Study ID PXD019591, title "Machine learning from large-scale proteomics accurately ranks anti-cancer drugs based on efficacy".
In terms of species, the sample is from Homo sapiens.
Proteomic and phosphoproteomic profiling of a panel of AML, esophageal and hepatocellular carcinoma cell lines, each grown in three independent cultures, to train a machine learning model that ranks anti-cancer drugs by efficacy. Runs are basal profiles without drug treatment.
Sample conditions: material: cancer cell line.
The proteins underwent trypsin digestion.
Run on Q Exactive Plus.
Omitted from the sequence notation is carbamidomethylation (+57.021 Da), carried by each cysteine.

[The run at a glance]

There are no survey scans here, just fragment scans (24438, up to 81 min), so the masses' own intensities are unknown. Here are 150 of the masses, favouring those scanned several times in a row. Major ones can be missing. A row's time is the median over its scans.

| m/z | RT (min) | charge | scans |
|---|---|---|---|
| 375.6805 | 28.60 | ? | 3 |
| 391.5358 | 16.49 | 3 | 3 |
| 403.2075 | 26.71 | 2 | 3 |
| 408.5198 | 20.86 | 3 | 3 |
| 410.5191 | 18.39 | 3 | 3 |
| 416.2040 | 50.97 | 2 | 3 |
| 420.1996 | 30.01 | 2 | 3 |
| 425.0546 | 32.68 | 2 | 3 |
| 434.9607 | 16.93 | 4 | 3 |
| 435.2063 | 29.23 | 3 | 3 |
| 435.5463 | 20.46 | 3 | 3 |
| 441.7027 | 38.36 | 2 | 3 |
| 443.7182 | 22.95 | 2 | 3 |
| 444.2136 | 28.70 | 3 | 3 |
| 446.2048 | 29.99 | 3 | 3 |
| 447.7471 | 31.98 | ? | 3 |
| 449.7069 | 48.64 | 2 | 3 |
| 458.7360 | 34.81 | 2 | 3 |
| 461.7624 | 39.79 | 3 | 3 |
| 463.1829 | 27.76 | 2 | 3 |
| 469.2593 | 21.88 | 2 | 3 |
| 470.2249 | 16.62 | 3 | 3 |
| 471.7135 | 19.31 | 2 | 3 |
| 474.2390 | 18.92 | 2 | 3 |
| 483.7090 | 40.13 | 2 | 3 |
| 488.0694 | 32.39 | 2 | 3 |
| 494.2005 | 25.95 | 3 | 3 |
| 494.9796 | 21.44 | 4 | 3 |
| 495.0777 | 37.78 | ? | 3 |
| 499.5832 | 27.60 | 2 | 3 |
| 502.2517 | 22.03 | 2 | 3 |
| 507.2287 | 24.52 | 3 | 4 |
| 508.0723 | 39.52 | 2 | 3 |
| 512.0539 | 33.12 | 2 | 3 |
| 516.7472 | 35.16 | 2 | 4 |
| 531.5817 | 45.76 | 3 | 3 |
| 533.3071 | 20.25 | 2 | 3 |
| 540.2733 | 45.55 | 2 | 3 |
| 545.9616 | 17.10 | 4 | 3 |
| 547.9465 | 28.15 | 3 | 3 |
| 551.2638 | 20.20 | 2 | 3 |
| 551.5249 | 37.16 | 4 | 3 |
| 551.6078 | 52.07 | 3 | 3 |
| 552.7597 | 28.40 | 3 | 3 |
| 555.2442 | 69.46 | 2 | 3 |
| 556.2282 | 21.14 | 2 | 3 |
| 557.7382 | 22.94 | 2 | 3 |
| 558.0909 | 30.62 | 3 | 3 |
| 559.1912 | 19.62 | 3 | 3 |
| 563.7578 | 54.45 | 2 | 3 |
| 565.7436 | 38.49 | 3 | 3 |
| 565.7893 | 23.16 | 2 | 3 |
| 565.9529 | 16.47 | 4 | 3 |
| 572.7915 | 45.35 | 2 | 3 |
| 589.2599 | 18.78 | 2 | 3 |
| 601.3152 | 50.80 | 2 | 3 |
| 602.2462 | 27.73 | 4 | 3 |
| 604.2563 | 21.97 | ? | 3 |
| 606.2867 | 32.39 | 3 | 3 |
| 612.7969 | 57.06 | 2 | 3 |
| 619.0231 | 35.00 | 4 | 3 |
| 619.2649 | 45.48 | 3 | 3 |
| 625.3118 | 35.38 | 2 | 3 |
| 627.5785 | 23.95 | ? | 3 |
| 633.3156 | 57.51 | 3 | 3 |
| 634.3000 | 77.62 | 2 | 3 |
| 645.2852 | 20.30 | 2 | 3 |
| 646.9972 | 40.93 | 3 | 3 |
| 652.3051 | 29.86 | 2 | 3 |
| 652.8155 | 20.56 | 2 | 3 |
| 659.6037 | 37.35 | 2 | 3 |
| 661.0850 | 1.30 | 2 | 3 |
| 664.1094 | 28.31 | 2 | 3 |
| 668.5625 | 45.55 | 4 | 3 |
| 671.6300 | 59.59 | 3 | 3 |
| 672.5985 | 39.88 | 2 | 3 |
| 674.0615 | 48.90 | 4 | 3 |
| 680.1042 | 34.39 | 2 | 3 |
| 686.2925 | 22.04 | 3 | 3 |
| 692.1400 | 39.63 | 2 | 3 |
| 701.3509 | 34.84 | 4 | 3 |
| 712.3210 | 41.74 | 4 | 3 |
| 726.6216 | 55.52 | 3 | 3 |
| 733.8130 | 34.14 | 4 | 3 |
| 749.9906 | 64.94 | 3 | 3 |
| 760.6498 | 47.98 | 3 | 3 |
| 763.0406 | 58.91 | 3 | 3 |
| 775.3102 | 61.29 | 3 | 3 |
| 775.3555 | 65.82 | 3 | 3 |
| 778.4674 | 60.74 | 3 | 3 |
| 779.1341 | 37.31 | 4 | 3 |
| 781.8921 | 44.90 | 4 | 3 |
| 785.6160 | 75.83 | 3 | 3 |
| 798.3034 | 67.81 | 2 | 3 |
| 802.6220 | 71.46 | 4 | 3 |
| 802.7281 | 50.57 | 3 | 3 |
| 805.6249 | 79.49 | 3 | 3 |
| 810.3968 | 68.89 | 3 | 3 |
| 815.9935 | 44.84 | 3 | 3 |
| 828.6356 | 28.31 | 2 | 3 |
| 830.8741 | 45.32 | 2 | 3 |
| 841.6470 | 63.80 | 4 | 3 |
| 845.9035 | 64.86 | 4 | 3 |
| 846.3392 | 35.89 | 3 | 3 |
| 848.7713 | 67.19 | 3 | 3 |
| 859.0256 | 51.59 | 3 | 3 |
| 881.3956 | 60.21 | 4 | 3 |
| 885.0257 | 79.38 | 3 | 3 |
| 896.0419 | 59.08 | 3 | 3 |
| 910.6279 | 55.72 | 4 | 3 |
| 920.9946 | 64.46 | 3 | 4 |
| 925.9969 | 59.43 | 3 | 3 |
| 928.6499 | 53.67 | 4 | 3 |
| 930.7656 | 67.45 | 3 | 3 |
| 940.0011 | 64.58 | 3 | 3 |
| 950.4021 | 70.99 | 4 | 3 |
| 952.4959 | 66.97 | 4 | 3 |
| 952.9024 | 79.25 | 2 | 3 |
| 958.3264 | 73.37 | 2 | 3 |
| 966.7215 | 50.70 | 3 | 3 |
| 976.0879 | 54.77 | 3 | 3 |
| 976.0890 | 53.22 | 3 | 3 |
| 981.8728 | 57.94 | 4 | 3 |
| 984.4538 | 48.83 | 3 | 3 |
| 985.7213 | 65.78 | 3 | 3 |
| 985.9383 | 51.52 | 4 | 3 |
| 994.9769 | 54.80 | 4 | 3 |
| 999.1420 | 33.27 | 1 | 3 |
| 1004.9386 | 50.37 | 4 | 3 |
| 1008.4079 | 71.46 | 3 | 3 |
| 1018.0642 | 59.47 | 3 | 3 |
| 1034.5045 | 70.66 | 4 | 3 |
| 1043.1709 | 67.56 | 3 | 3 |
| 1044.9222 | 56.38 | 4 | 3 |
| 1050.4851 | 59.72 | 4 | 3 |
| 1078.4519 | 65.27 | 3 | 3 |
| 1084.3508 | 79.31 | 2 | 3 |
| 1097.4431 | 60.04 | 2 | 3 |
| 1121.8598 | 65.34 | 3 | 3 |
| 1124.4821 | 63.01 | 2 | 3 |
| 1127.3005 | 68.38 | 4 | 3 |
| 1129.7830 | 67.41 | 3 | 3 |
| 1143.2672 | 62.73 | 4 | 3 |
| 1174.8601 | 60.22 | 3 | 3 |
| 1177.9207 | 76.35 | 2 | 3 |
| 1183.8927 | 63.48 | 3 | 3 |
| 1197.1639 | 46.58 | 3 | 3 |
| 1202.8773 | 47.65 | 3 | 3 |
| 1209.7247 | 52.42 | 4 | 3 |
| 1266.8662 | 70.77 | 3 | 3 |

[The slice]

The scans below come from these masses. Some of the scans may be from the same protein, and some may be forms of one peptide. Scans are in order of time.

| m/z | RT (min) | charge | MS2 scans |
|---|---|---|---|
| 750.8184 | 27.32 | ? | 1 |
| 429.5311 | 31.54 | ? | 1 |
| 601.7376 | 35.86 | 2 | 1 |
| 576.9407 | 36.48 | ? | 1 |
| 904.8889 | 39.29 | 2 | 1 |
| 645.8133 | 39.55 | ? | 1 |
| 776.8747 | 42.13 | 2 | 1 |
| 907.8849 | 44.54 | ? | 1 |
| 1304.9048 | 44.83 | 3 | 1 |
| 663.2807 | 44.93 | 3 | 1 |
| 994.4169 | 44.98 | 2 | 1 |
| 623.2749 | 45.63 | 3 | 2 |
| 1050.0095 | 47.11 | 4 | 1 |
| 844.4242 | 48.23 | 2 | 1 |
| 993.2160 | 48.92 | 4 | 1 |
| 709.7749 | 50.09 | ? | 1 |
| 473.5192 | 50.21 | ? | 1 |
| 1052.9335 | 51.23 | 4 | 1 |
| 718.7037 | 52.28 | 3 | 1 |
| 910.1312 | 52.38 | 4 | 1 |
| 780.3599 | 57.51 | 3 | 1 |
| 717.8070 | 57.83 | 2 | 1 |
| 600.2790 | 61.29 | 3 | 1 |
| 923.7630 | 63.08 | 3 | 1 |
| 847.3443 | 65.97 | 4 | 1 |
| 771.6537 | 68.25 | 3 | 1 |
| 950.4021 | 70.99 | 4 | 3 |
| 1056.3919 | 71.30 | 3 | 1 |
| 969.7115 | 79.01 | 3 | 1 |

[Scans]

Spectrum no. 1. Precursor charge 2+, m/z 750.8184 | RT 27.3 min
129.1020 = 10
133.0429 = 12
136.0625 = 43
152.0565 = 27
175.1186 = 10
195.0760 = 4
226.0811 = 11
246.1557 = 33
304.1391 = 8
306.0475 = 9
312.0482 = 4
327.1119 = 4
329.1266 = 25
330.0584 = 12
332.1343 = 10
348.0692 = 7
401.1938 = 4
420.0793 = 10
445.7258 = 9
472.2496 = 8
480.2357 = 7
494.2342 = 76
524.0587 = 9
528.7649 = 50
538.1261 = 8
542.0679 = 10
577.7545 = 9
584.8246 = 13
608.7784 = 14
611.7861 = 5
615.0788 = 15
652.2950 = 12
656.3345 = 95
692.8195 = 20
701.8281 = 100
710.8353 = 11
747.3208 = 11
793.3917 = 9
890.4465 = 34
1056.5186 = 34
Best candidate: VSCPS[+79.9663]PHPSPEAR
Conf.: 99%
Competing matches: none close
Source protein: Peripheral-type benzodiazepine receptor-associated protein 1 (TSPOAP1, O95153)
Matched peaks: 133.04 C(cam) immonium, 175.12 y(1), 246.16 y(2), 329.13 b(3)-H2O, 445.73 y(8)^2+, 472.25 y(4), 480.24 y(9)-H3PO4^2+, 528.76 y(10)-H3PO4^2+, 577.75 y(10)^2+, 608.78 y(11)-H3PO4^2+, 652.30 y(12)-H3PO4^2+, 656.33 y(6), 701.83 prec-H3PO4^2+, 747.32 b(7)-H3PO4, 793.39 y(7), 890.45 y(8), 1056.52 y(10)-H3PO4

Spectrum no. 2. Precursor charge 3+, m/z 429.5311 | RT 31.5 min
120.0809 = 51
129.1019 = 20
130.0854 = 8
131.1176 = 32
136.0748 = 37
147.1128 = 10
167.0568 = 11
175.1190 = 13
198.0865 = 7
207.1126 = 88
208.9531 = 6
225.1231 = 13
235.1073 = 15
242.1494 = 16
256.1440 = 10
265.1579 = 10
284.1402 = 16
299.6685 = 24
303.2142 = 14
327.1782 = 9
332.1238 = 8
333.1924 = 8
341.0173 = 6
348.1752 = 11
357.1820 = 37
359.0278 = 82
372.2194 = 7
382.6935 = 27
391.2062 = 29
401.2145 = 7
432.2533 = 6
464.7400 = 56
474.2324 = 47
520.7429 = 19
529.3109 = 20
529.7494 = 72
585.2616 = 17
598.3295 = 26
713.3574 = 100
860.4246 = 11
Best candidate: LQSFDS[+79.9663]PERK
Conf.: 99%
Competing matches: none close
Source protein: RNA-binding protein 6 (RBM6, P78332)
Matched peaks: 120.08 F immonium, 129.10 y(1)-H2O, 130.09 y(1)-NH3, 147.11 y(1), 225.12 b(2)-NH3, 242.15 b(2), 265.16 y(4)^2+, 299.67 y(5)-H3PO4^2+, 303.21 y(2), 357.18 y(6)-H3PO4^2+, 432.25 y(3), 474.23 y(8)-H3PO4^2+, 529.31 y(4), 598.33 y(5)-H3PO4, 713.36 y(6)-H3PO4, 860.42 y(7)-H3PO4

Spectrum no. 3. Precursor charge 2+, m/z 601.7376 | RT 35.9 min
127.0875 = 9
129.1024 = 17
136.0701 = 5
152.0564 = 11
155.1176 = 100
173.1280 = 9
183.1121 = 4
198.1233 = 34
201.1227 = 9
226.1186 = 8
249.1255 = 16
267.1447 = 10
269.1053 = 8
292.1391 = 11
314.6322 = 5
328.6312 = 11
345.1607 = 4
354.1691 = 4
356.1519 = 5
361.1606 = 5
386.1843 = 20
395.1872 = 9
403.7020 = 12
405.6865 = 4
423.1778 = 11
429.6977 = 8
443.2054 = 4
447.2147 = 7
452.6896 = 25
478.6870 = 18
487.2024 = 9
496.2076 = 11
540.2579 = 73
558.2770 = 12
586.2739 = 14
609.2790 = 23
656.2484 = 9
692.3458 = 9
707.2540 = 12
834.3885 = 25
Best candidate: KS[+79.9663]SLMFS[+79.9663]SR
Conf.: 45%
Competing matches: KS[+79.9663]SLMFSS[+79.9663]R, probability 35%; KSS[+79.9663]LMFS[+79.9663]SR, probability 5%
Source protein: Histamine H4 receptor (HRH4, Q9H3N8)
Matched peaks (first sequence): 198.12 b(2)-H3PO4, 496.21 b(4), 609.28 y(5)-H3PO4, 707.25 y(5)

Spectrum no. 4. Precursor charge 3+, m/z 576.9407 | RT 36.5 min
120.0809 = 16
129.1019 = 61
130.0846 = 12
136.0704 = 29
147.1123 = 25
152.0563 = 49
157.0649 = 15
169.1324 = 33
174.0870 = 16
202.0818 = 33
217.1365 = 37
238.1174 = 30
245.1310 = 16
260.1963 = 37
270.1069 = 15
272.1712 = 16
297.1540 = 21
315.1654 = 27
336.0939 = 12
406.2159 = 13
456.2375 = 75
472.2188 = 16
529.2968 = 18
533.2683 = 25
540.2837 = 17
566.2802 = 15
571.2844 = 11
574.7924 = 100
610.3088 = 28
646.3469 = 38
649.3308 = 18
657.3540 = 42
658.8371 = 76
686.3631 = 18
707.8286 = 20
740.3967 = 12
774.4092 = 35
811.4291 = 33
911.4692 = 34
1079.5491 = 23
Best candidate: NSLPAS[+79.9663]PAHQLSSSPR
Conf.: 99%
Competing matches: none close
Source protein: Histone-lysine N-methyltransferase, H3 lysine-79 specific (DOT1L, Q8TEK3)
Matched peaks: 174.09 a(2), 202.08 b(2), 272.17 y(2), 297.15 b(3)-H2O, 315.17 b(3), 336.09 int(PAS[+79.9663]), 456.24 y(8)^2+, 472.22 y(13)^3+, 533.27 y(5), 540.28 y(10)^2+, 574.79 y(11)-H3PO4^2+, 610.31 y(12)-H3PO4^2+, 646.35 y(6), 649.33 b(7)-H3PO4, 658.84 y(13)-H3PO4^2+, 707.83 y(13)^2+, 774.41 y(7), 911.47 y(8), 1079.55 y(10)

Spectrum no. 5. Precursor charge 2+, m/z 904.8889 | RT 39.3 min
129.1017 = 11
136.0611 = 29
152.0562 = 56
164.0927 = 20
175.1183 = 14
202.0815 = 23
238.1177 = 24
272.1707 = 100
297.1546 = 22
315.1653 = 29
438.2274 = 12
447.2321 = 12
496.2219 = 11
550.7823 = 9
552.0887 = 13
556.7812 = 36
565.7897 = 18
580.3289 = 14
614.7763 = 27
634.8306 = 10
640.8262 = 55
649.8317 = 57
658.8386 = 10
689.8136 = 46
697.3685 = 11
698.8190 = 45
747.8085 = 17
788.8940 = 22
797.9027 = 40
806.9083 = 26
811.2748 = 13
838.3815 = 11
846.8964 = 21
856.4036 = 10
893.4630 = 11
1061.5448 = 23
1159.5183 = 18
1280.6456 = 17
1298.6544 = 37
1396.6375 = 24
Against scan 4, the neutral mass is about 79.96 Da heavier. Recurring here: that scan's b(2), b(3) and y(2). Moved by the same mass, divided by the ion's charge: that scan's y(8)^2+ to 496.22, y(10) to 1159.52, y(13)^2+ to 747.81.
Best candidate: NSLPAS[+79.9663]PAHQLSSS[+79.9663]PR
Conf.: 75%
Competing matches: NSLPAS[+79.9663]PAHQLS[+79.9663]SSPR, probability 5%; NSLPAS[+79.9663]PAHQLSS[+79.9663]SPR, probability 5%
Source protein: Histone-lysine N-methyltransferase, H3 lysine-79 specific (DOT1L, Q8TEK3)
Matched peaks (first sequence): 175.12 y(1), 202.08 b(2), 272.17 y(2), 297.15 b(3)-H2O, 315.17 b(3), 447.23 y(8)-H3PO4^2+, 496.22 y(8)^2+, 614.78 y(11)-H3PO4^2+, 698.82 y(13)-H3PO4^2+, 747.81 y(13)^2+, 893.46 y(8)-H3PO4, 1061.54 y(10)-H3PO4, 1159.52 y(10), 1396.64 y(13)-H3PO4

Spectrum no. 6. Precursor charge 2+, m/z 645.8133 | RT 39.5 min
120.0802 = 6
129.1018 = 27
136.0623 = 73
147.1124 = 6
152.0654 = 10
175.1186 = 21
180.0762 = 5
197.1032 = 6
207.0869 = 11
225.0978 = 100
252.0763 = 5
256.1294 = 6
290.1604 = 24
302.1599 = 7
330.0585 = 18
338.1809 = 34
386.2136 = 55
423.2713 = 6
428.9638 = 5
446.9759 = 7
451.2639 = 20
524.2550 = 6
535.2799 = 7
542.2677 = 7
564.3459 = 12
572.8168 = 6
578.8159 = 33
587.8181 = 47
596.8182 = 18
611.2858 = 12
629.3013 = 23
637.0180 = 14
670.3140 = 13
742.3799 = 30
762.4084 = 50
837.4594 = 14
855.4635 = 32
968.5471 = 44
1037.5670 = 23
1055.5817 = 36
Best candidate: HSLLLSSS[+79.9663]PNR
Conf.: 75%
Competing matches: HSLLLSS[+79.9663]SPNR, probability 20%; HSLLLS[+79.9663]SSPNR, probability 5%
Source protein: Isoform 3 of PABIR family member 2 (PABIR2, Q7Z309-3) (or a close relative)
Matched peaks (first sequence): 175.12 y(1), 197.10 a(2), 207.09 b(2)-H2O, 225.10 b(2), 338.18 b(3), 386.21 y(3), 423.27 a(4), 451.26 b(4), 542.27 y(5)-H3PO4, 564.35 b(5), 596.82 prec-H3PO4^2+, 629.30 y(6)-H3PO4, 742.38 y(7)-H3PO4, 855.46 y(8)-H3PO4, 968.55 y(9)-H3PO4, 1055.58 y(10)-H3PO4

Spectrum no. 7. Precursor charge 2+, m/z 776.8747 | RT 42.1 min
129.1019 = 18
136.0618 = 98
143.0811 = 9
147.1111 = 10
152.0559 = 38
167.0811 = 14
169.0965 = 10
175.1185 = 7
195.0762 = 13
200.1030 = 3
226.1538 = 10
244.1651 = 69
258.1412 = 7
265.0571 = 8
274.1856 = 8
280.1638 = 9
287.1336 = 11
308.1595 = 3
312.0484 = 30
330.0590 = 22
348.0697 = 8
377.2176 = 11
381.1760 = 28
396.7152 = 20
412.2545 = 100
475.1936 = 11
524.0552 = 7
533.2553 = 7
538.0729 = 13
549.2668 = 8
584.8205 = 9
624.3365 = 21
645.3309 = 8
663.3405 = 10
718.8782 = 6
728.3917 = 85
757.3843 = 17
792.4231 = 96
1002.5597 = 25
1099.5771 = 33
Best candidate: AAGSPS[+79.9663]PLPAPDPAPK
Conf.: 98%
Competing matches: none close
Source protein: Tether containing UBX domain for GLUT4 (ASPSCR1, Q9BZE9)
Matched peaks: 129.10 y(1)-H2O, 143.08 b(2), 147.11 y(1), 169.10 int(PA), 200.10 b(3), 226.15 y(2)-H2O, 244.17 y(2), 265.06 int(PS[+79.9663]), 287.13 b(4), 381.18 int(PAPD), 396.72 y(8)^2+, 412.25 y(4), 475.19 int(PS[+79.9663]PL), 549.27 int(PAPDPA), 584.82 y(12)-H3PO4^2+, 624.34 y(6), 663.34 b(8)-H3PO4, 792.42 y(8), 1002.56 y(10)

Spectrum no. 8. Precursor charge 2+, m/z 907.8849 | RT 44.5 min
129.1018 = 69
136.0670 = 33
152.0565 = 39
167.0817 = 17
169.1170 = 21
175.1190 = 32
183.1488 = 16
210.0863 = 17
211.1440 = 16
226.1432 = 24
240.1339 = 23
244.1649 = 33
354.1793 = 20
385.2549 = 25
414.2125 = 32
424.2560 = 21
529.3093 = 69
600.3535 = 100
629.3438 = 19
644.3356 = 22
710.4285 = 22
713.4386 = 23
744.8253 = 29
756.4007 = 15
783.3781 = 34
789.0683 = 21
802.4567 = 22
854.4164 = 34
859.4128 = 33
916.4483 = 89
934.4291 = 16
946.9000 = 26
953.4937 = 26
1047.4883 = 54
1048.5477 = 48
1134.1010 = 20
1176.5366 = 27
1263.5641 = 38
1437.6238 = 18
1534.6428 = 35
Best candidate: LPS[+79.9663]SSSEMGSQDGSPLR
Conf.: 90%
Competing matches: none close
Source protein: Glutathione hydrolase 7 (GGT7, Q9UJ14)
Matched peaks: 175.12 y(1), 183.15 a(2), 211.14 b(2), 385.25 y(3), 529.31 y(5), 644.34 y(6), 916.45 y(9), 1047.49 y(10), 1176.54 y(11), 1263.56 y(12), 1437.62 y(14)

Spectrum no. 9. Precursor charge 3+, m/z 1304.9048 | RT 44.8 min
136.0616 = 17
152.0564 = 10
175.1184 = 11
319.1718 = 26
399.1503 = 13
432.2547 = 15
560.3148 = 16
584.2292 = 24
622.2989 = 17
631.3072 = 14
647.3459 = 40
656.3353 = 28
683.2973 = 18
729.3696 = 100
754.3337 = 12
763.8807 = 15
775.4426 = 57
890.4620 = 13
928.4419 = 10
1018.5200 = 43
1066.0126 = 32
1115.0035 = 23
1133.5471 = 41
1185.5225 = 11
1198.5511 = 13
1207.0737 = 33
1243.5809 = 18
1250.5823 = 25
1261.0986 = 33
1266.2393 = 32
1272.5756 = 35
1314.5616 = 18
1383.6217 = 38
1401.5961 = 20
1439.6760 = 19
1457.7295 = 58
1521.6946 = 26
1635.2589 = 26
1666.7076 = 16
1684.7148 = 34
Best candidate: EGETQGVAFEHESPADFQNSQS[+79.9663]PVQDQDKSQLSGR
Conf.: 95%
Competing matches: none close
Source protein: RNA-binding protein 6 (RBM6, P78332)
Matched peaks: 175.12 y(1), 319.17 y(3), 399.15 b(4)-H2O, 432.25 y(4), 560.31 y(5), 584.23 b(6)-H2O, 622.30 y(11)-H2O^2+, 631.31 y(11)^2+, 647.35 y(6), 683.30 b(7)-H2O, 729.37 y(13)^2+, 754.33 b(8)-H2O, 763.88 y(14)-H3PO4^2+, 775.44 y(7), 890.46 y(8), 928.44 y(17)-H3PO4^2+, 1018.52 y(9), 1066.01 y(19)-H3PO4^2+, 1115.00 y(19)^2+, 1133.55 y(10), 1185.52 b(11), 1243.58 y(11)-H2O, 1314.56 b(12), 1401.60 b(13), 1457.73 y(13), 1666.71 b(16)-H2O, 1684.71 b(16)

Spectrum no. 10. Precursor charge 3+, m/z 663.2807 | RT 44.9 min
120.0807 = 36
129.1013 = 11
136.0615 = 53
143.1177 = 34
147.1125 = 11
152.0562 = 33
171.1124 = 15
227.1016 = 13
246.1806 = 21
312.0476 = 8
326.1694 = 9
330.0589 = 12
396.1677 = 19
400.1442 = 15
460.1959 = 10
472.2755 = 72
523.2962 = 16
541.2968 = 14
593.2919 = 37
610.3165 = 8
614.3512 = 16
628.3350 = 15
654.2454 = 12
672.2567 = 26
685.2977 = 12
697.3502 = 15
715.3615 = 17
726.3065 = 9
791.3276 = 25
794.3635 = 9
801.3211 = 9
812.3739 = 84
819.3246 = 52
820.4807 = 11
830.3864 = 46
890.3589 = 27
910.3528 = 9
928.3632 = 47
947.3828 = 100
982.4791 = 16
Best candidate: MMHGGTGFAGIDSSS[+79.9663]PEVK
Conf.: 95%
Competing matches: MMHGGTGFAGIDSS[+79.9663]SPEVK, probability 5%
Source protein: Poly(rC)-binding protein 1 (PCBP1, Q15365)
Matched peaks (first sequence): 120.08 F immonium, 129.10 y(1)-H2O, 143.12 int(GI-CO), 147.11 y(1), 171.11 int(GI), 227.10 int(PE), 246.18 y(2), 326.17 int(PEV), 400.14 b(3), 472.28 y(4), 541.30 y(5)-H3PO4, 654.25 b(7)-H2O, 672.26 b(7), 715.36 y(7)-H3PO4, 726.31 y(6), 791.33 a(8), 801.32 b(8)-H2O, 819.32 b(8), 830.39 y(8)-H3PO4, 890.36 b(9), 910.35 y(8)-H2O, 928.36 y(8), 947.38 b(10)

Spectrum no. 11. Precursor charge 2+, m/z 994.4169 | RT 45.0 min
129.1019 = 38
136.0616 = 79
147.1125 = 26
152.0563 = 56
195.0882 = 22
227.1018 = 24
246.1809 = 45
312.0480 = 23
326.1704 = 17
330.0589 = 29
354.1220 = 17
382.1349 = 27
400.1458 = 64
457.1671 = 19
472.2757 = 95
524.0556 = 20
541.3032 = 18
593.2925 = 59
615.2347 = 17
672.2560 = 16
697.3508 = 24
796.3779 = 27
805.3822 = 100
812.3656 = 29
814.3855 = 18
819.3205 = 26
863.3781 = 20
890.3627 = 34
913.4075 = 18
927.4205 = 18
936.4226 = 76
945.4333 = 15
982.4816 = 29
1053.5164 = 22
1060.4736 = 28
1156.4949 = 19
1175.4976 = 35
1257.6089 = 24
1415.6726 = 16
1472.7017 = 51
Same neutral mass as scan 10, at another charge and at about the same time. Shared peaks include scan 10's b(3), b(7), b(8), b(9), y(1), y(2) and y(4).
Best candidate: MMHGGTGFAGIDSSS[+79.9663]PEVK
Conf.: 70%
Competing matches: MMHGGTGFAGIDS[+79.9663]SSPEVK, probability 20%; MMHGGTGFAGIDSS[+79.9663]SPEVK, probability 10%
Source protein: Poly(rC)-binding protein 1 (PCBP1, Q15365)
Matched peaks (first sequence): 129.10 y(1)-H2O, 147.11 y(1), 246.18 y(2), 326.17 int(PEV), 382.13 b(3)-H2O, 400.15 b(3), 457.17 b(4), 472.28 y(4), 541.30 y(5)-H3PO4, 615.23 b(6), 672.26 b(7), 814.39 y(17)-H3PO4^2+, 819.32 b(8), 863.38 y(17)^2+, 890.36 b(9), 945.43 prec-H3PO4^2+, 1060.47 b(11), 1175.50 b(12)

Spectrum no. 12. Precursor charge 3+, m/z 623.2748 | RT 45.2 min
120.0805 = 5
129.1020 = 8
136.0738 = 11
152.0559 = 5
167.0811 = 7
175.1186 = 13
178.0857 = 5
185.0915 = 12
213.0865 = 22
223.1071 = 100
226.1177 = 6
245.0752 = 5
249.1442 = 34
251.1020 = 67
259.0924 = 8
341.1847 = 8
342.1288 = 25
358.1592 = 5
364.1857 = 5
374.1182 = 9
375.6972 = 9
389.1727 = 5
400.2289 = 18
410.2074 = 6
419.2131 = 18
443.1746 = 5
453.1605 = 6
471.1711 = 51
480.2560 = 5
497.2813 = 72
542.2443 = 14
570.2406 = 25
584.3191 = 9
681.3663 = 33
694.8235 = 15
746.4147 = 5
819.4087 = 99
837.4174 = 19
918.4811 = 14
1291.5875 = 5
Best candidate: SYIPDEEVSS[+79.9663]PSPPQR
Conf.: 95%
Competing matches: none close
Source protein: Insulin-like growth factor 2 mRNA-binding protein 2 (IGF2BP2, Q9Y6M1)
Matched peaks: 136.07 Y immonium, 167.08 int(PS-H2O), 175.12 y(1), 185.09 int(PS), 213.09 int(PD), 223.11 a(2), 226.12 int(PQ), 245.08 int(DE), 249.14 y(4)^2+, 251.10 b(2), 259.09 int(EE), 341.18 y(6)^2+, 342.13 int(PDE), 358.16 int(EEV), 364.19 b(3), 374.12 int(DEE), 375.70 y(7)-H3PO4^2+, 400.23 y(3), 419.21 y(8)-H3PO4^2+, 471.17 int(PDEE), 480.26 y(4)-NH3, 497.28 y(4), 570.24 int(PDEEV), 584.32 y(5), 681.37 y(6), 837.42 y(8)-H3PO4

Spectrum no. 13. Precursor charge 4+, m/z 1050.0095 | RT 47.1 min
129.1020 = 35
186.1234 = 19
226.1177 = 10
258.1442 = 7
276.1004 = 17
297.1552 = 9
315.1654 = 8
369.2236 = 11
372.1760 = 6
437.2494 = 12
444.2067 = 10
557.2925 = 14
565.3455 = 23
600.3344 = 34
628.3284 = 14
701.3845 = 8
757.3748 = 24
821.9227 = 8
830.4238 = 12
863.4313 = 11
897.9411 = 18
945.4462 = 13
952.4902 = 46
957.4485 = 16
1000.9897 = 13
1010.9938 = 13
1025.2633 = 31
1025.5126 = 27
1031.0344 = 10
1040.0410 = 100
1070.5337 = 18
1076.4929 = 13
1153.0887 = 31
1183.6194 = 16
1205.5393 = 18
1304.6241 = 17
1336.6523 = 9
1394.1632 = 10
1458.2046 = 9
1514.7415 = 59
Best candidate: QPAPFSDEIEVDFSKPYVRVTM[+15.9949]EEASRGTPCERPVR with an M+1 precursor
Conf.: 50%
Competing matches: none close
Source protein: Choline-phosphate cytidylyltransferase A (PCYT1A, P49585), if the peptide is right
Matched peaks: 186.12 y(3)^2+, 226.12 b(2), 297.16 b(3), 372.18 int(EIE), 1153.09 b(20)^2+, 1514.74 y(13)

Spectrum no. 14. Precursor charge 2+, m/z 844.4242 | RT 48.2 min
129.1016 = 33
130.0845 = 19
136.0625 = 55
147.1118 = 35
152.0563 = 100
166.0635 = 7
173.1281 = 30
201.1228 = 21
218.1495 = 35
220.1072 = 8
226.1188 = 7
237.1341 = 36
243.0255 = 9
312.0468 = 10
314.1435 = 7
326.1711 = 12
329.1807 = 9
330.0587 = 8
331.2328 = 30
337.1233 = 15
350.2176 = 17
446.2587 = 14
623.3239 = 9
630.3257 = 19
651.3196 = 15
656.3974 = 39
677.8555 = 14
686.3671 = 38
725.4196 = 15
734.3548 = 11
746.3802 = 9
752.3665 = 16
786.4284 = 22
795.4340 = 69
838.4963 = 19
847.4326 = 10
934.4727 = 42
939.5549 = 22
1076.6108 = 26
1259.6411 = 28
Best candidate: SIQGQHTIS[+79.9663]PLDLAK
Conf.: 99%
Competing matches: none close
Source protein: Poly(rC)-binding protein 1 (PCBP1, Q15365)
Matched peaks: 129.10 y(1)-H2O, 130.08 y(1)-NH3, 147.11 y(1), 173.13 a(2), 201.12 b(2), 218.15 y(2), 314.14 int(QGQ), 326.17 int(PLD), 329.18 b(3), 331.23 y(3), 446.26 y(4), 623.32 a(6), 630.33 b(12)-H3PO4^2+, 651.32 b(6), 656.40 y(6), 725.42 y(7)-H3PO4, 734.35 b(7)-H2O, 752.37 b(7), 795.43 prec-H3PO4^2+, 838.50 y(8)-H3PO4, 847.43 b(8)-H2O, 934.47 b(9)-H3PO4, 939.55 y(9)-H3PO4, 1076.61 y(10)-H3PO4, 1259.64 b(12)-H3PO4

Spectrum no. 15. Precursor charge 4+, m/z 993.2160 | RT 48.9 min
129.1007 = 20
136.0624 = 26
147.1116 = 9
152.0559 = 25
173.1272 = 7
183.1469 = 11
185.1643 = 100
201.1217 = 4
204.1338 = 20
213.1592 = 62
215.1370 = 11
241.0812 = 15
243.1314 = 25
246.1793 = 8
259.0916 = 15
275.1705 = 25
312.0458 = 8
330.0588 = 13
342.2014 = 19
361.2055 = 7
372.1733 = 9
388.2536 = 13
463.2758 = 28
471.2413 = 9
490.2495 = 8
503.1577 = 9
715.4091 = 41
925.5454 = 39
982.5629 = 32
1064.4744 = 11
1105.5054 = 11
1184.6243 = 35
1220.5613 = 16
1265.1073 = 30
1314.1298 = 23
Best candidate: VLEESSIENQDVSQERPHS[+79.9663]NGELQDSGPLAQQLAGK
Conf.: 40%
Competing matches: VLEESSIENQDVS[+79.9663]QERPHSNGELQDSGPLAQQLAGK, probability 25%; VLEESS[+79.9663]IENQDVSQERPHSNGELQDSGPLAQQLAGK, probability 15%; VLEES[+79.9663]SIENQDVSQERPHSNGELQDSGPLAQQLAGK, probability 10%
Source protein: Bridge-like lipid transfer protein family member 3A (BLTP3A, Q6BDS2)
Matched peaks (first sequence): 129.10 y(1)-H2O, 147.11 y(1), 173.13 int(SI-CO), 185.16 a(2), 201.12 int(SI), 204.13 y(2), 213.16 b(2), 215.14 int(LE-CO), 241.08 int(EE-H2O), 243.13 int(LE), 259.09 int(EE), 275.17 y(3), 342.20 b(3), 372.17 int(LEE), 388.25 y(4), 463.28 y(9)^2+, 471.24 b(4), 715.41 y(7), 925.55 y(9), 982.56 y(10), 1184.62 y(12)

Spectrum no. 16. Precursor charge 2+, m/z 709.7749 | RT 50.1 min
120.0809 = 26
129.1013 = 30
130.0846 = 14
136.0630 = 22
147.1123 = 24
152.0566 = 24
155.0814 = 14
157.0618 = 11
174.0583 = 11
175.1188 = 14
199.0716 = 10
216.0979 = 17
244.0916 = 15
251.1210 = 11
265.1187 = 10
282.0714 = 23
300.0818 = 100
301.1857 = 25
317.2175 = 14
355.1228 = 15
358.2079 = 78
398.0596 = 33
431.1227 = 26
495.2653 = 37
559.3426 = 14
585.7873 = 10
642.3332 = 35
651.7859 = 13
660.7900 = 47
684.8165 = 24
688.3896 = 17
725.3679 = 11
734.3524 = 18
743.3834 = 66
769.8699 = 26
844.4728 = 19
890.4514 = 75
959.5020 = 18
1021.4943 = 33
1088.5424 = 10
Best candidate: S[+79.9663]DDMFTFHGPGK
Conf.: 99%
Competing matches: none close
Source protein: E3 SUMO-protein ligase RanBP2 (RANBP2, P49792)
Matched peaks: 120.08 F immonium, 129.10 y(1)-H2O, 130.08 y(1)-NH3, 147.11 y(1), 155.08 int(GP), 300.08 b(3)-H3PO4, 301.19 y(3), 358.21 y(4), 398.06 b(3), 431.12 b(4)-H3PO4, 495.27 y(5), 642.33 y(6), 660.79 prec-H3PO4^2+, 725.37 y(7)-H2O, 743.38 y(7), 890.45 y(8), 1021.49 y(9)

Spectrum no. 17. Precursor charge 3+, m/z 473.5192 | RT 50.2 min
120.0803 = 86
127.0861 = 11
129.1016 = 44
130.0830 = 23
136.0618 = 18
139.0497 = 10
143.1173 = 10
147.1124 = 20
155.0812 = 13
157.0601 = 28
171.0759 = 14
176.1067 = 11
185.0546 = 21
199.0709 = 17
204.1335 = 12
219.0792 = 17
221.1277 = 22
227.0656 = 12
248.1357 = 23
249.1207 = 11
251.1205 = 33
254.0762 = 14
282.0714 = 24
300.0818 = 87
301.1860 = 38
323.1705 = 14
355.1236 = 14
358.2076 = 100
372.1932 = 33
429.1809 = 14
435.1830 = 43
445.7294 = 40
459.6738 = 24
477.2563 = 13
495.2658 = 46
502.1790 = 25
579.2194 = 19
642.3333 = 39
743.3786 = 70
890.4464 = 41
Same neutral mass as scan 16, in a different charge state and at about the same time. Recurring here: scan 16's y(1), y(3), y(4), y(5), y(6), y(7) and y(8).
Best candidate: S[+79.9663]DDMFTFHGPGK
Conf.: 99%
Competing matches: none close
Source protein: E3 SUMO-protein ligase RanBP2 (RANBP2, P49792)
Matched peaks: 120.08 F immonium, 127.09 int(GP-CO), 129.10 y(1)-H2O, 147.11 y(1), 155.08 int(GP), 185.05 b(2)-H3PO4, 204.13 y(2), 221.13 int(FT-CO), 248.14 y(5)^2+, 249.12 int(FT), 300.08 b(3)-H3PO4, 301.19 y(3), 358.21 y(4), 372.19 y(7)^2+, 445.73 y(8)^2+, 495.27 y(5), 642.33 y(6), 743.38 y(7), 890.45 y(8)

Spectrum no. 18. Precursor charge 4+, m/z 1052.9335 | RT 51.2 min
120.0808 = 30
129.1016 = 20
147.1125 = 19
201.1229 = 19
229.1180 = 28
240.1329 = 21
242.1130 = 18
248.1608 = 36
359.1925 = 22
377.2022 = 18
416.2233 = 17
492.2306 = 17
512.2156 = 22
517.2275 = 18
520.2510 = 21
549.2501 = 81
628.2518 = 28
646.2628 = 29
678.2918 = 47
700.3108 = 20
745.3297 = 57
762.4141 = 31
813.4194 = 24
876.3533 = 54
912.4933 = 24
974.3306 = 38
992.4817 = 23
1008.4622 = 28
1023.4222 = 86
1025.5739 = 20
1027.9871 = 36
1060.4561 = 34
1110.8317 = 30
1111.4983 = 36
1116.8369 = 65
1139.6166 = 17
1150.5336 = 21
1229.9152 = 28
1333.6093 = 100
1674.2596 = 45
Best candidate: VESSENVPSPTHPPVVINAADDDEDDDDQFS[+79.9663]EEGDETK
Conf.: 90%
Competing matches: none close
Source protein: Zinc finger CCCH domain-containing protein 11A (ZC3H11A, O75152)
Matched peaks: 120.08 F immonium, 129.10 y(1)-H2O, 147.11 y(1), 201.12 a(2), 229.12 b(2), 248.16 y(2), 359.19 y(3)-H2O, 377.20 y(3), 492.23 y(4), 512.22 y(9)-H3PO4^2+, 520.25 int(PSPTH), 549.25 y(5), 628.25 b(6)-H2O, 646.26 b(6), 678.29 y(6), 745.33 b(7), 876.35 y(8)-H3PO4, 974.33 y(8), 1008.46 b(10)-H2O, 1023.42 y(9)-H3PO4

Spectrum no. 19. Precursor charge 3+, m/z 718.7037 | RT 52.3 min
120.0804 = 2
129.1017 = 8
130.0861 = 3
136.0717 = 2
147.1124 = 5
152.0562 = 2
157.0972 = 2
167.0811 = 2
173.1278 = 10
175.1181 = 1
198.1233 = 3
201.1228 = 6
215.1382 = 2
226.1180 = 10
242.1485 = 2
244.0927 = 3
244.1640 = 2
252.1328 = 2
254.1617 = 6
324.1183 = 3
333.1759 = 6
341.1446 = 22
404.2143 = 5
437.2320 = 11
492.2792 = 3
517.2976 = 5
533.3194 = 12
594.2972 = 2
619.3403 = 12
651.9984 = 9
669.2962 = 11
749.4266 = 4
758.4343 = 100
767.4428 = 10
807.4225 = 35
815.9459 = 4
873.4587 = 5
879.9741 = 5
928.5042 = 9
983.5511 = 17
Best candidate: LSPQDPRPLS[+79.9663]PGALQLAGEK
Conf.: 99%
Competing matches: none close
Source protein: Histone-lysine N-methyltransferase, H3 lysine-79 specific (DOT1L, Q8TEK3)
Matched peaks: 129.10 y(1)-H2O, 130.09 y(1)-NH3, 147.11 y(1), 173.13 a(2), 198.12 int(PQ-CO), 201.12 b(2), 226.12 int(PQ), 242.15 int(LQ), 244.09 int(QD), 254.16 int(PR), 333.18 y(3), 341.14 int(PQD), 404.21 y(4), 437.23 b(8)-H2O^2+, 492.28 y(10)^2+, 517.30 y(5), 594.30 int(PQDPR), 652.00 y(18)^3+, 758.43 y(7), 807.42 y(15)^2+, 815.95 y(16)-H3PO4^2+, 873.46 b(8)-H2O, 879.97 y(17)-H3PO4^2+, 928.50 y(18)-H3PO4^2+, 983.55 y(10)

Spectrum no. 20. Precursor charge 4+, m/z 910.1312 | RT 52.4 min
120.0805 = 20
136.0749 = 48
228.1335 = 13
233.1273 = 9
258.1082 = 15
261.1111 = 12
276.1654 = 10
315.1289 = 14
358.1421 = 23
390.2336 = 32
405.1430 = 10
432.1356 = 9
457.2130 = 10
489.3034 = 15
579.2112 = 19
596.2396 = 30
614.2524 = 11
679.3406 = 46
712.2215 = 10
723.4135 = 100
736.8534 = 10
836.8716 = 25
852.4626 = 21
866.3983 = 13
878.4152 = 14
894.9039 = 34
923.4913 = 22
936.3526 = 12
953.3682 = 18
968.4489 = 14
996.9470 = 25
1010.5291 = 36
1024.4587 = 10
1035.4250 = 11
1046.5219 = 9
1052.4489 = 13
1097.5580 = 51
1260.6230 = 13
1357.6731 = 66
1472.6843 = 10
Best candidate: QGSGS[+79.9663]SQPMEVQEGYGFGSGDDPYSSAEPHVSGVK
Conf.: 35%
Competing matches: QGS[+79.9663]GSSQPMEVQEGYGFGSGDDPYSSAEPHVSGVK, probability 30%; QGSGSS[+79.9663]QPMEVQEGYGFGSGDDPYSSAEPHVSGVK, probability 25%
Source protein: Transcription intermediary factor 1-beta (TRIM28, Q13263)
Matched peaks (first sequence): 120.08 F immonium, 136.07 Y immonium, 228.13 int(VQ), 258.11 int(QE), 315.13 int(QEG), 358.14 int(PME), 390.23 y(4), 457.21 int(PMEV), 489.30 y(5), 614.25 b(7)-H3PO4, 679.34 y(13)^2+, 712.22 b(7), 723.41 y(7), 736.85 y(14)^2+, 852.46 y(8), 866.40 y(17)^2+, 894.90 y(18)^2+, 923.49 y(9), 968.45 y(19)^2+, 996.95 y(20)^2+, 1010.53 y(10), 1097.56 y(11), 1260.62 y(12), 1357.67 y(13), 1472.68 y(14)

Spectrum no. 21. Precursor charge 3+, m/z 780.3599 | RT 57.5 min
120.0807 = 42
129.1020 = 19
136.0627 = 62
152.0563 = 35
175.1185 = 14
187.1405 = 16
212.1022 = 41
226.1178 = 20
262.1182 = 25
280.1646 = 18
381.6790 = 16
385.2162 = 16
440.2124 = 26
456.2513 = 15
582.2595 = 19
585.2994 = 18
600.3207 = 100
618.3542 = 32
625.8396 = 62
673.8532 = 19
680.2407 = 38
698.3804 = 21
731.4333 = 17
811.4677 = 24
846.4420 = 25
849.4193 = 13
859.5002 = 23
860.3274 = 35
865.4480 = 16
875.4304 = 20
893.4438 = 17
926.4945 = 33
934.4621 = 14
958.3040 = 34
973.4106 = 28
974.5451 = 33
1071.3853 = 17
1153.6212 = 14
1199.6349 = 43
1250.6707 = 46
Best candidate: SRES[+79.9663]AS[+79.9663]PTIPNLDLLEAHTK
Conf.: 50%
Competing matches: S[+79.9663]RESAS[+79.9663]PTIPNLDLLEAHTK, probability 35%
Source protein: Lysine-specific demethylase PHF2 (PHF2, O75151)
Matched peaks (first sequence): 129.10 y(1)-H2O, 385.22 y(3), 440.21 int(PNLD), 456.25 y(4), 585.30 y(5), 625.84 y(11)^2+, 680.24 b(6)-H3PO4, 698.38 y(6), 811.47 y(7), 926.49 y(8), 958.30 b(8)-H2O, 1071.39 b(9)-H2O, 1153.62 y(10), 1250.67 y(11)

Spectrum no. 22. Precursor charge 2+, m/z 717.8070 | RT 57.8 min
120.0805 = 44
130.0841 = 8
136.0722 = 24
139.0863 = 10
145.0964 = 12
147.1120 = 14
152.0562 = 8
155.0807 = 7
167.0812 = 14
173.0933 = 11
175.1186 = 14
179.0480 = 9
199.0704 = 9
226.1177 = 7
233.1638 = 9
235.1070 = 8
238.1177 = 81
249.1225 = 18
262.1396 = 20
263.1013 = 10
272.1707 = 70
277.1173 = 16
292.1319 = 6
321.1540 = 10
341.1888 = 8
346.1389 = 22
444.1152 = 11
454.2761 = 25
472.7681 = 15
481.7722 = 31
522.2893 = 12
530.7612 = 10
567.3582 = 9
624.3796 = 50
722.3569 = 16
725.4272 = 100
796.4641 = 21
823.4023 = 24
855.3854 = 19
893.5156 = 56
Best candidate: FES[+79.9663]PATGILS[+79.9663]PR
Conf.: 99%
Competing matches: none close
Source protein: E3 SUMO-protein ligase RanBP2 (RANBP2, P49792)
Matched peaks: 120.08 F immonium, 145.10 int(AT-CO), 155.08 int(AT-H2O), 173.09 int(AT), 175.12 y(1), 249.12 a(2), 272.17 y(2), 277.12 b(2), 341.19 y(3)-H3PO4, 346.14 b(3)-H3PO4, 444.12 b(3), 454.28 y(4)-H3PO4, 530.76 y(10)-H3PO4^2+, 567.36 y(5)-H3PO4, 624.38 y(6)-H3PO4, 722.36 y(6), 725.43 y(7)-H3PO4, 796.46 y(8)-H3PO4, 823.40 y(7), 893.52 y(9)-H3PO4

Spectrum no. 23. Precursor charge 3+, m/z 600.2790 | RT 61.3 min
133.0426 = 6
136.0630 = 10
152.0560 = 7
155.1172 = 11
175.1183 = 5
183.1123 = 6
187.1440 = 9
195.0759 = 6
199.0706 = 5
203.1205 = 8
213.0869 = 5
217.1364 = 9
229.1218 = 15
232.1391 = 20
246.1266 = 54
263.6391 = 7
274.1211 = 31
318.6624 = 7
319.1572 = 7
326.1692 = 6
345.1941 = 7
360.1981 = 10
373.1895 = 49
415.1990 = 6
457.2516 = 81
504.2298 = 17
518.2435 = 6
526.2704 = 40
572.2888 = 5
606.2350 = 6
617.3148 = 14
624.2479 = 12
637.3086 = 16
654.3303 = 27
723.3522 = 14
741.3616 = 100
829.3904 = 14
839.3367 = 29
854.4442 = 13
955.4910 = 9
Best candidate: CLVMLETLSQS[+79.9663]PQGR
Conf.: 99%
Competing matches: none close
Source protein: Poly(rC)-binding protein 1 (PCBP1, Q15365)
Matched peaks: 133.04 a(1), 175.12 y(1), 232.14 y(2), 246.13 a(2), 263.64 y(5)-H3PO4^2+, 274.12 b(2), 345.19 a(3), 360.20 y(3), 373.19 b(3), 457.25 y(4), 504.23 b(4), 526.27 y(5)-H3PO4, 606.24 y(5)-H2O, 617.31 b(5), 624.25 y(5), 654.33 y(6)-H3PO4, 741.36 y(7)-H3PO4, 829.39 b(7)-H2O, 839.34 y(7), 854.44 y(8)-H3PO4, 955.49 y(9)-H3PO4

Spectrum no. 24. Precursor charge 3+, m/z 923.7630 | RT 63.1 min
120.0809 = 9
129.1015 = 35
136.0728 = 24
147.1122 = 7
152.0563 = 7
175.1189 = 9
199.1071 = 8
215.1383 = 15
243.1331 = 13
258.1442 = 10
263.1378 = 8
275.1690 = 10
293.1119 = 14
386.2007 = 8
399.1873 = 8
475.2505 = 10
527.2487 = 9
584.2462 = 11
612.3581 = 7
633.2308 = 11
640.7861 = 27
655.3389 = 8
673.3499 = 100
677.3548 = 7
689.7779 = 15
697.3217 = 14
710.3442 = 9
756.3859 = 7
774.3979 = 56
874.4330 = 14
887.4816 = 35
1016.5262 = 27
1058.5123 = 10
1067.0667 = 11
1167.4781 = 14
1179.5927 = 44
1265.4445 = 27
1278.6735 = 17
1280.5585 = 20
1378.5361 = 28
Best candidate: KPEDS[+79.9663]PSDDDVLIVYELTPTAEQK
Conf.: 75%
Competing matches: KPEDSPS[+79.9663]DDDVLIVYELTPTAEQK, probability 15%
Source protein: E3 SUMO-protein ligase RanBP2 (RANBP2, P49792)
Matched peaks (first sequence): 129.10 y(1)-H2O, 136.07 Y immonium, 147.11 y(1), 199.11 int(TP), 215.14 int(LT), 243.13 int(EL), 258.14 y(2)-NH3, 263.14 int(VY), 275.17 y(2), 293.11 int(YE), 386.20 y(3)-H2O, 399.19 int(PTAE), 475.25 y(4), 527.25 int(PTAEQ), 584.25 b(11)-H3PO4^2+, 633.23 b(11)^2+, 640.79 b(12)-H3PO4^2+, 655.34 y(6)-H2O, 673.35 y(6), 689.78 b(12)^2+, 697.32 b(13)-H3PO4^2+, 756.39 y(7)-H2O, 774.40 y(7), 887.48 y(8), 1016.53 y(9), 1058.51 y(19)-NH3^2+, 1167.48 b(11)-H3PO4, 1179.59 y(10), 1265.44 b(11), 1280.56 b(12)-H3PO4, 1378.54 b(12)

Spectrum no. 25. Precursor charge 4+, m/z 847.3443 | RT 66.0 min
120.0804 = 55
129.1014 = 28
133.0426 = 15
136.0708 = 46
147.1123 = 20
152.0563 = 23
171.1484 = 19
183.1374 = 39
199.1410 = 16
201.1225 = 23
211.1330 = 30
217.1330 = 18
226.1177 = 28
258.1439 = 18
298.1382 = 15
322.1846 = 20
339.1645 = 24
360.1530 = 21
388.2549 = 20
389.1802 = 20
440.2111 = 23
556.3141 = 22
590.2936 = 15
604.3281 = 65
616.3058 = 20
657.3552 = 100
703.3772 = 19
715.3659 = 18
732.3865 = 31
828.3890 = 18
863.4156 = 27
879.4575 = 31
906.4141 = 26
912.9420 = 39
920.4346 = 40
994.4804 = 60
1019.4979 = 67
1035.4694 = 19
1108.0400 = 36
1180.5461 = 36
Best candidate: LPPTFFCGVCS[+79.9663]DTDEDNGNGEDFQSELQK
Conf.: 50%
Competing matches: LPPTFFCGVCSDT[+79.9663]DEDNGNGEDFQSELQK, probability 40%
Source protein: E3 SUMO-protein ligase RanBP2 (RANBP2, P49792)
Matched peaks (first sequence): 120.08 F immonium, 129.10 y(1)-H2O, 133.04 C(cam) immonium, 147.11 y(1), 258.14 y(2)-NH3, 388.25 y(3), 556.31 b(5), 590.29 int(PPTFF), 604.33 y(5), 703.38 b(6), 715.37 y(6)-NH3, 732.39 y(6), 863.42 b(7), 879.46 y(7), 920.43 b(8), 994.48 y(8), 1019.50 b(9), 1180.55 y(10)

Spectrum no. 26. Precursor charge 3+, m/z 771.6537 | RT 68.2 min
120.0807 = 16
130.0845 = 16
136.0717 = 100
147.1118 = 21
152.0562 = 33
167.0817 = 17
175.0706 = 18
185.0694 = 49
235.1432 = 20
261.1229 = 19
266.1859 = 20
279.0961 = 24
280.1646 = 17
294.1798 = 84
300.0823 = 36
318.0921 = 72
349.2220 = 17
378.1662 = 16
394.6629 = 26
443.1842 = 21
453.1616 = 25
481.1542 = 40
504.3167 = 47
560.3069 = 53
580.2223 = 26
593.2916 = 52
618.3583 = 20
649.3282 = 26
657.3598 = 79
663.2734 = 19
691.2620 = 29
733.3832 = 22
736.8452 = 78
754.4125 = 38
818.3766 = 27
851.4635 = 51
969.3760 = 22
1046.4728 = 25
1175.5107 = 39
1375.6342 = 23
Best candidate: DSDYVYPSLES[+79.9663]DEDNPIFK
Conf.: 95%
Competing matches: none close
Source protein: Lysine-specific demethylase PHF2 (PHF2, O75151)
Matched peaks: 120.08 F immonium, 130.08 y(1)-NH3, 147.11 y(1), 175.07 a(2), 261.12 int(YP), 279.10 int(DY), 294.18 y(2), 300.08 b(3)-H2O, 318.09 b(3), 378.17 int(DYV), 453.16 a(4), 481.15 b(4), 504.32 y(4), 580.22 b(5), 618.36 y(5), 733.38 y(6), 736.85 y(13)-H3PO4^2+, 818.38 y(14)-H3PO4^2+, 1046.47 y(9)-H3PO4, 1175.51 y(10)-H3PO4, 1375.63 y(12)-H3PO4

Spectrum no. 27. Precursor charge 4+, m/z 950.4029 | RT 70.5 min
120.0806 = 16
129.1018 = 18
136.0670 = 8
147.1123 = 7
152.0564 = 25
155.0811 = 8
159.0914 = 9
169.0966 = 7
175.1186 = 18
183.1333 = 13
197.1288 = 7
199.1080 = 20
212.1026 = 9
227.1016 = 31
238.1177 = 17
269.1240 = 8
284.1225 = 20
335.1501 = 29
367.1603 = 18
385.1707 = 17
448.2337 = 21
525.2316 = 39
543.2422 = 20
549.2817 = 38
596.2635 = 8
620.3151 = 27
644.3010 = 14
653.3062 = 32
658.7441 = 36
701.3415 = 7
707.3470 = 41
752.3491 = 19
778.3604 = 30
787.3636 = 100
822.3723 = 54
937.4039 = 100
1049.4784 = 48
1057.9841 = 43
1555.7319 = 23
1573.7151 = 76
Best candidate: LAS[+79.9663]PSGSTS[+79.9663]S[+79.9663]GLEVVAPEGTSAPGGGPGTLDDSATICR
Conf.: 15%
Competing matches: LASPSGSTS[+79.9663]S[+79.9663]GLEVVAPEGT[+79.9663]SAPGGGPGTLDDSATICR, probability 10%; LAS[+79.9663]PSGSTSS[+79.9663]GLEVVAPEGT[+79.9663]SAPGGGPGTLDDSATICR, probability 5%; LASPS[+79.9663]GSTS[+79.9663]S[+79.9663]GLEVVAPEGTSAPGGGPGTLDDSATICR, probability 5%
Source protein: Transcription intermediary factor 1-beta (TRIM28, Q13263), if the peptide is right
Matched peaks (first sequence): 155.08 int(PG), 169.10 int(AP), 175.12 y(1), 199.11 int(PE-CO), 212.10 int(PGG), 227.10 int(PE), 269.12 int(PGGG), 284.12 int(PEG), 335.15 y(2), 385.17 int(PEGT), 448.23 y(3), 543.24 int(PEGTSA), 549.28 y(4), 596.26 y(11)-NH3^2+, 620.32 y(5), 644.30 y(12)-H2O^2+, 653.31 y(12)^2+, 707.35 y(6), 778.36 y(16)-H2O^2+, 787.36 y(16)^2+, 822.37 y(7), 937.40 y(8), 1049.48 y(22)-H2O^2+, 1555.73 y(16)-H2O, 1573.72 y(16)

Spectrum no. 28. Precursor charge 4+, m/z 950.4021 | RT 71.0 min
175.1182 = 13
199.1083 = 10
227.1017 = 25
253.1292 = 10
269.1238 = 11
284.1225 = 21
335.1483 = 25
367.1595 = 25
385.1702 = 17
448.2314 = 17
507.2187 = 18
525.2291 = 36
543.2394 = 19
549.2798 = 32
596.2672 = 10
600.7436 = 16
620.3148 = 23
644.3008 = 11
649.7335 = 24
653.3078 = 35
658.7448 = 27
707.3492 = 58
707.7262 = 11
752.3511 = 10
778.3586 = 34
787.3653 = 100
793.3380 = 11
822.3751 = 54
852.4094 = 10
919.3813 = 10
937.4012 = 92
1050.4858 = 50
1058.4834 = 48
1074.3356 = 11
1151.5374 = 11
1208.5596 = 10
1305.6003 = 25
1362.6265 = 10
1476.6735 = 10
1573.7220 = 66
Best candidate: LAS[+79.9663]PS[+79.9663]GSTSS[+79.9663]GLEVVAPEGTSAPGGGPGTLDDSATICR
Conf.: 15%
Competing matches: LAS[+79.9663]PS[+79.9663]GSTS[+79.9663]SGLEVVAPEGTSAPGGGPGTLDDSATICR, probability 15%; LAS[+79.9663]PS[+79.9663]GS[+79.9663]TSSGLEVVAPEGTSAPGGGPGTLDDSATICR, probability 10%; LAS[+79.9663]PSGS[+79.9663]TSS[+79.9663]GLEVVAPEGTSAPGGGPGTLDDSATICR, probability 10%
Source protein: Transcription intermediary factor 1-beta (TRIM28, Q13263), if the peptide is right
Matched peaks (first sequence): 175.12 y(1), 199.11 int(PE-CO), 227.10 int(PE), 269.12 int(PGGG), 284.12 int(PEG), 335.15 y(2), 385.17 int(PEGT), 448.23 y(3), 543.24 int(PEGTSA), 549.28 y(4), 596.27 y(11)-NH3^2+, 620.31 y(5), 644.30 y(12)-H2O^2+, 653.31 y(12)^2+, 707.35 y(6), 778.36 y(16)-H2O^2+, 787.37 y(16)^2+, 822.38 y(7), 937.40 y(8), 1050.49 y(9), 1058.48 y(22)^2+, 1151.54 y(10), 1208.56 y(11), 1305.60 y(12), 1362.63 y(13), 1476.67 y(15), 1573.72 y(16)

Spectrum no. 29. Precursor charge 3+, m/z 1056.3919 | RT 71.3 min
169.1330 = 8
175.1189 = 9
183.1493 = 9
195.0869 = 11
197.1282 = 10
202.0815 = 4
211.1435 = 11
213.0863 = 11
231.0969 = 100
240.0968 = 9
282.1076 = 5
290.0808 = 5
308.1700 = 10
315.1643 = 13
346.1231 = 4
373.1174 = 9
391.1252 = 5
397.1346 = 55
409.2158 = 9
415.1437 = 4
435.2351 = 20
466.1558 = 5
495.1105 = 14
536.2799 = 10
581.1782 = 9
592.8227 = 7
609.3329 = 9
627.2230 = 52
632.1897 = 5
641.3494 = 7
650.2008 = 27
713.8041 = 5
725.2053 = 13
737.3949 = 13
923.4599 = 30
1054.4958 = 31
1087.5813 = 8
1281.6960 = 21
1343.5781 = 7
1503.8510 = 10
Best candidate: GHLTSLQDAMCET[+79.9663]MEQQLSSDPDS[+79.9663]DPD
Conf.: 50%
Competing matches: GHLTSLQDAMCETMEQQLS[+79.9663]SDPDS[+79.9663]DPD, probability 35%; GHLTSLQDAMCETMEQQLSS[+79.9663]DPDS[+79.9663]DPD, probability 10%
Source protein: Chaperone Ric-8A (RIC8A, Q9NPQ8)
Matched peaks (first sequence): 195.09 b(2), 213.09 y(2)-H2O, 231.10 y(2), 290.08 int(CE), 308.17 b(3), 346.12 y(3), 409.22 b(4), 415.14 y(4)-H3PO4, 495.11 y(4)-H2O, 609.33 b(6), 627.22 y(6)-H3PO4, 713.80 b(13)-H3PO4^2+, 725.21 y(6), 737.39 b(7), 923.46 b(9), 1054.50 b(10), 1343.58 b(12)

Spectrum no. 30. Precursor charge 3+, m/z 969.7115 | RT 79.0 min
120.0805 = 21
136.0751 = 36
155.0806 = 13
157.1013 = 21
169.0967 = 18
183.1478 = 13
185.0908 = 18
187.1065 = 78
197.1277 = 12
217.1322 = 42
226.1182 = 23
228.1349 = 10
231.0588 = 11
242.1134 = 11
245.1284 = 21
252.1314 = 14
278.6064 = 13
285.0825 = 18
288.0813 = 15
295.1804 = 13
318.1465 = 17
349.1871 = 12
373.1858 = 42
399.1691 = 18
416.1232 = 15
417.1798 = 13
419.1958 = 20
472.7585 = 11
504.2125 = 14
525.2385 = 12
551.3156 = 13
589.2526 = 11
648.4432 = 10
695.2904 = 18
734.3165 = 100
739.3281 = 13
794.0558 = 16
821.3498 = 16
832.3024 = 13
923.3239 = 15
Best candidate: DDGEMGGNFLNPFQSESYSPSMTMS[+79.9663]V
Conf.: 90%
Competing matches: none close
Source protein: Single-stranded DNA-binding protein 2 (SSBP2, P81877)
Matched peaks: 120.08 F immonium, 136.08 Y immonium, 185.09 int(SP), 187.11 y(2)-H3PO4, 217.13 int(PF-CO), 228.13 int(LN), 231.06 b(2), 245.13 int(PF), 285.08 y(2), 288.08 b(3), 318.15 y(3)-H3PO4, 373.19 int(PFQ), 416.12 y(3), 417.18 int(PSMT), 419.20 y(4)-H3PO4, 734.32 y(7)-H3PO4, 821.35 y(8)-H3PO4, 832.30 y(7), 923.32 b(9)

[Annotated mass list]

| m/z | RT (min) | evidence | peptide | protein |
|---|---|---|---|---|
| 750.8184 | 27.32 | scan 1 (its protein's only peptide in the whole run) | VSCPS[+79.9663]PHPSPEAR | TSPOAP1 (rests on one peptide) |
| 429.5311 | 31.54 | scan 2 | LQSFDS[+79.9663]PERK | RBM6 |
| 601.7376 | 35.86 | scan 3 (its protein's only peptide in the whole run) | KS[+79.9663]SLMFS[+79.9663]SR (site uncertain) | HRH4 (rests on one peptide) |
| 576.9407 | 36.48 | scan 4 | NSLPAS[+79.9663]PAHQLSSSPR | DOT1L |
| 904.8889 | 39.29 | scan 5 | NSLPAS[+79.9663]PAHQLSSS[+79.9663]PR (site uncertain) | DOT1L |
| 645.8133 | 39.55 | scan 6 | HSLLLSSS[+79.9663]PNR (site uncertain) | PABIR2 (or a close relative) |
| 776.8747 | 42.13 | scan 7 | AAGSPS[+79.9663]PLPAPDPAPK | ASPSCR1 |
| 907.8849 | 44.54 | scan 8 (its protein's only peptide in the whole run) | LPS[+79.9663]SSSEMGSQDGSPLR | GGT7 (rests on one peptide) |
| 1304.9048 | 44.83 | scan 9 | EGETQGVAFEHESPADFQNSQS[+79.9663]PVQDQDKSQLSGR | RBM6 |
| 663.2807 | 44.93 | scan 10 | MMHGGTGFAGIDSSS[+79.9663]PEVK (site uncertain) | PCBP1 |
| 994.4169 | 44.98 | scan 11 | MMHGGTGFAGIDSSS[+79.9663]PEVK (site uncertain) | PCBP1 |
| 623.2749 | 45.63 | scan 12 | SYIPDEEVSS[+79.9663]PSPPQR | IGF2BP2 |
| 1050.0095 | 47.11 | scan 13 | QPAPFSDEIEVDFSKPYVRVTM[+15.9949]EEASRGTPCERPVR with an M+1 precursor (uncertain) | PCYT1A, if the peptide is right |
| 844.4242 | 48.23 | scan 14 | SIQGQHTIS[+79.9663]PLDLAK | PCBP1 |
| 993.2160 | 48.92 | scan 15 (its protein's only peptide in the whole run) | VLEESSIENQDVSQERPHS[+79.9663]NGELQDSGPLAQQLAGK (site uncertain) | BLTP3A (rests on one peptide) |
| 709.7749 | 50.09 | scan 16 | S[+79.9663]DDMFTFHGPGK | RANBP2 |
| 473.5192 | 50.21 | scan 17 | S[+79.9663]DDMFTFHGPGK | RANBP2 |
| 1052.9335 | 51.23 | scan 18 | VESSENVPSPTHPPVVINAADDDEDDDDQFS[+79.9663]EEGDETK | ZC3H11A |
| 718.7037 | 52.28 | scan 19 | LSPQDPRPLS[+79.9663]PGALQLAGEK | DOT1L |
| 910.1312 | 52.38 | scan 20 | QGSGS[+79.9663]SQPMEVQEGYGFGSGDDPYSSAEPHVSGVK (site uncertain) | TRIM28 |
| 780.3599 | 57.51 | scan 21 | SRES[+79.9663]AS[+79.9663]PTIPNLDLLEAHTK (site uncertain) | PHF2 |
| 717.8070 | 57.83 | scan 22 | FES[+79.9663]PATGILS[+79.9663]PR | RANBP2 |
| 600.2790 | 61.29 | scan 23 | CLVMLETLSQS[+79.9663]PQGR | PCBP1 |
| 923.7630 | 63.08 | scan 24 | KPEDS[+79.9663]PSDDDVLIVYELTPTAEQK (site uncertain) | RANBP2 |
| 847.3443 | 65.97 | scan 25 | LPPTFFCGVCS[+79.9663]DTDEDNGNGEDFQSELQK (site uncertain) | RANBP2 |
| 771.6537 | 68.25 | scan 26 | DSDYVYPSLES[+79.9663]DEDNPIFK | PHF2 |
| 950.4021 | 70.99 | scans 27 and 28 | LAS[+79.9663]PSGSTS[+79.9663]S[+79.9663]GLEVVAPEGTSAPGGGPGTLDDSATICR (only a guess) | TRIM28, if the peptide is right |
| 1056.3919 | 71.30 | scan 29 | GHLTSLQDAMCET[+79.9663]MEQQLSSDPDS[+79.9663]DPD (site uncertain) | RIC8A |
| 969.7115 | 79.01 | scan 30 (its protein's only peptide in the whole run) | DDGEMGGNFLNPFQSESYSPSMTMS[+79.9663]V | SSBP2 (rests on one peptide) |

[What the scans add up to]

- Scans 2 and 9: 2 peptides of RNA-binding protein 6 (RBM6, P78332). These scans cover residues 341-375 and 1020-1029 of its 1123 residues.
- Scans 4, 5 and 19: 2 peptides of Histone-lysine N-methyltransferase, H3 lysine-79 specific (DOT1L, Q8TEK3). These scans cover residues 825-844 and 996-1011 of its 1537 residues.
- Scans 10, 11, 14 and 23: 3 peptides of Poly(rC)-binding protein 1 (PCBP1, Q15365). These scans cover residues 163-177, 223-237 and 250-268 of its 356 residues.
- Scans 16, 17, 22, 24 and 25: 4 peptides of E3 SUMO-protein ligase RanBP2 (RANBP2, P49792). These scans cover residues 946-957, 1128-1139, 2622-2645 and 2731-2759 of its 3224 residues.
- Scans 21 and 26: 2 peptides of Lysine-specific demethylase PHF2 (PHF2, O75151). These scans cover residues 534-553 and 872-890 of its 1096 residues.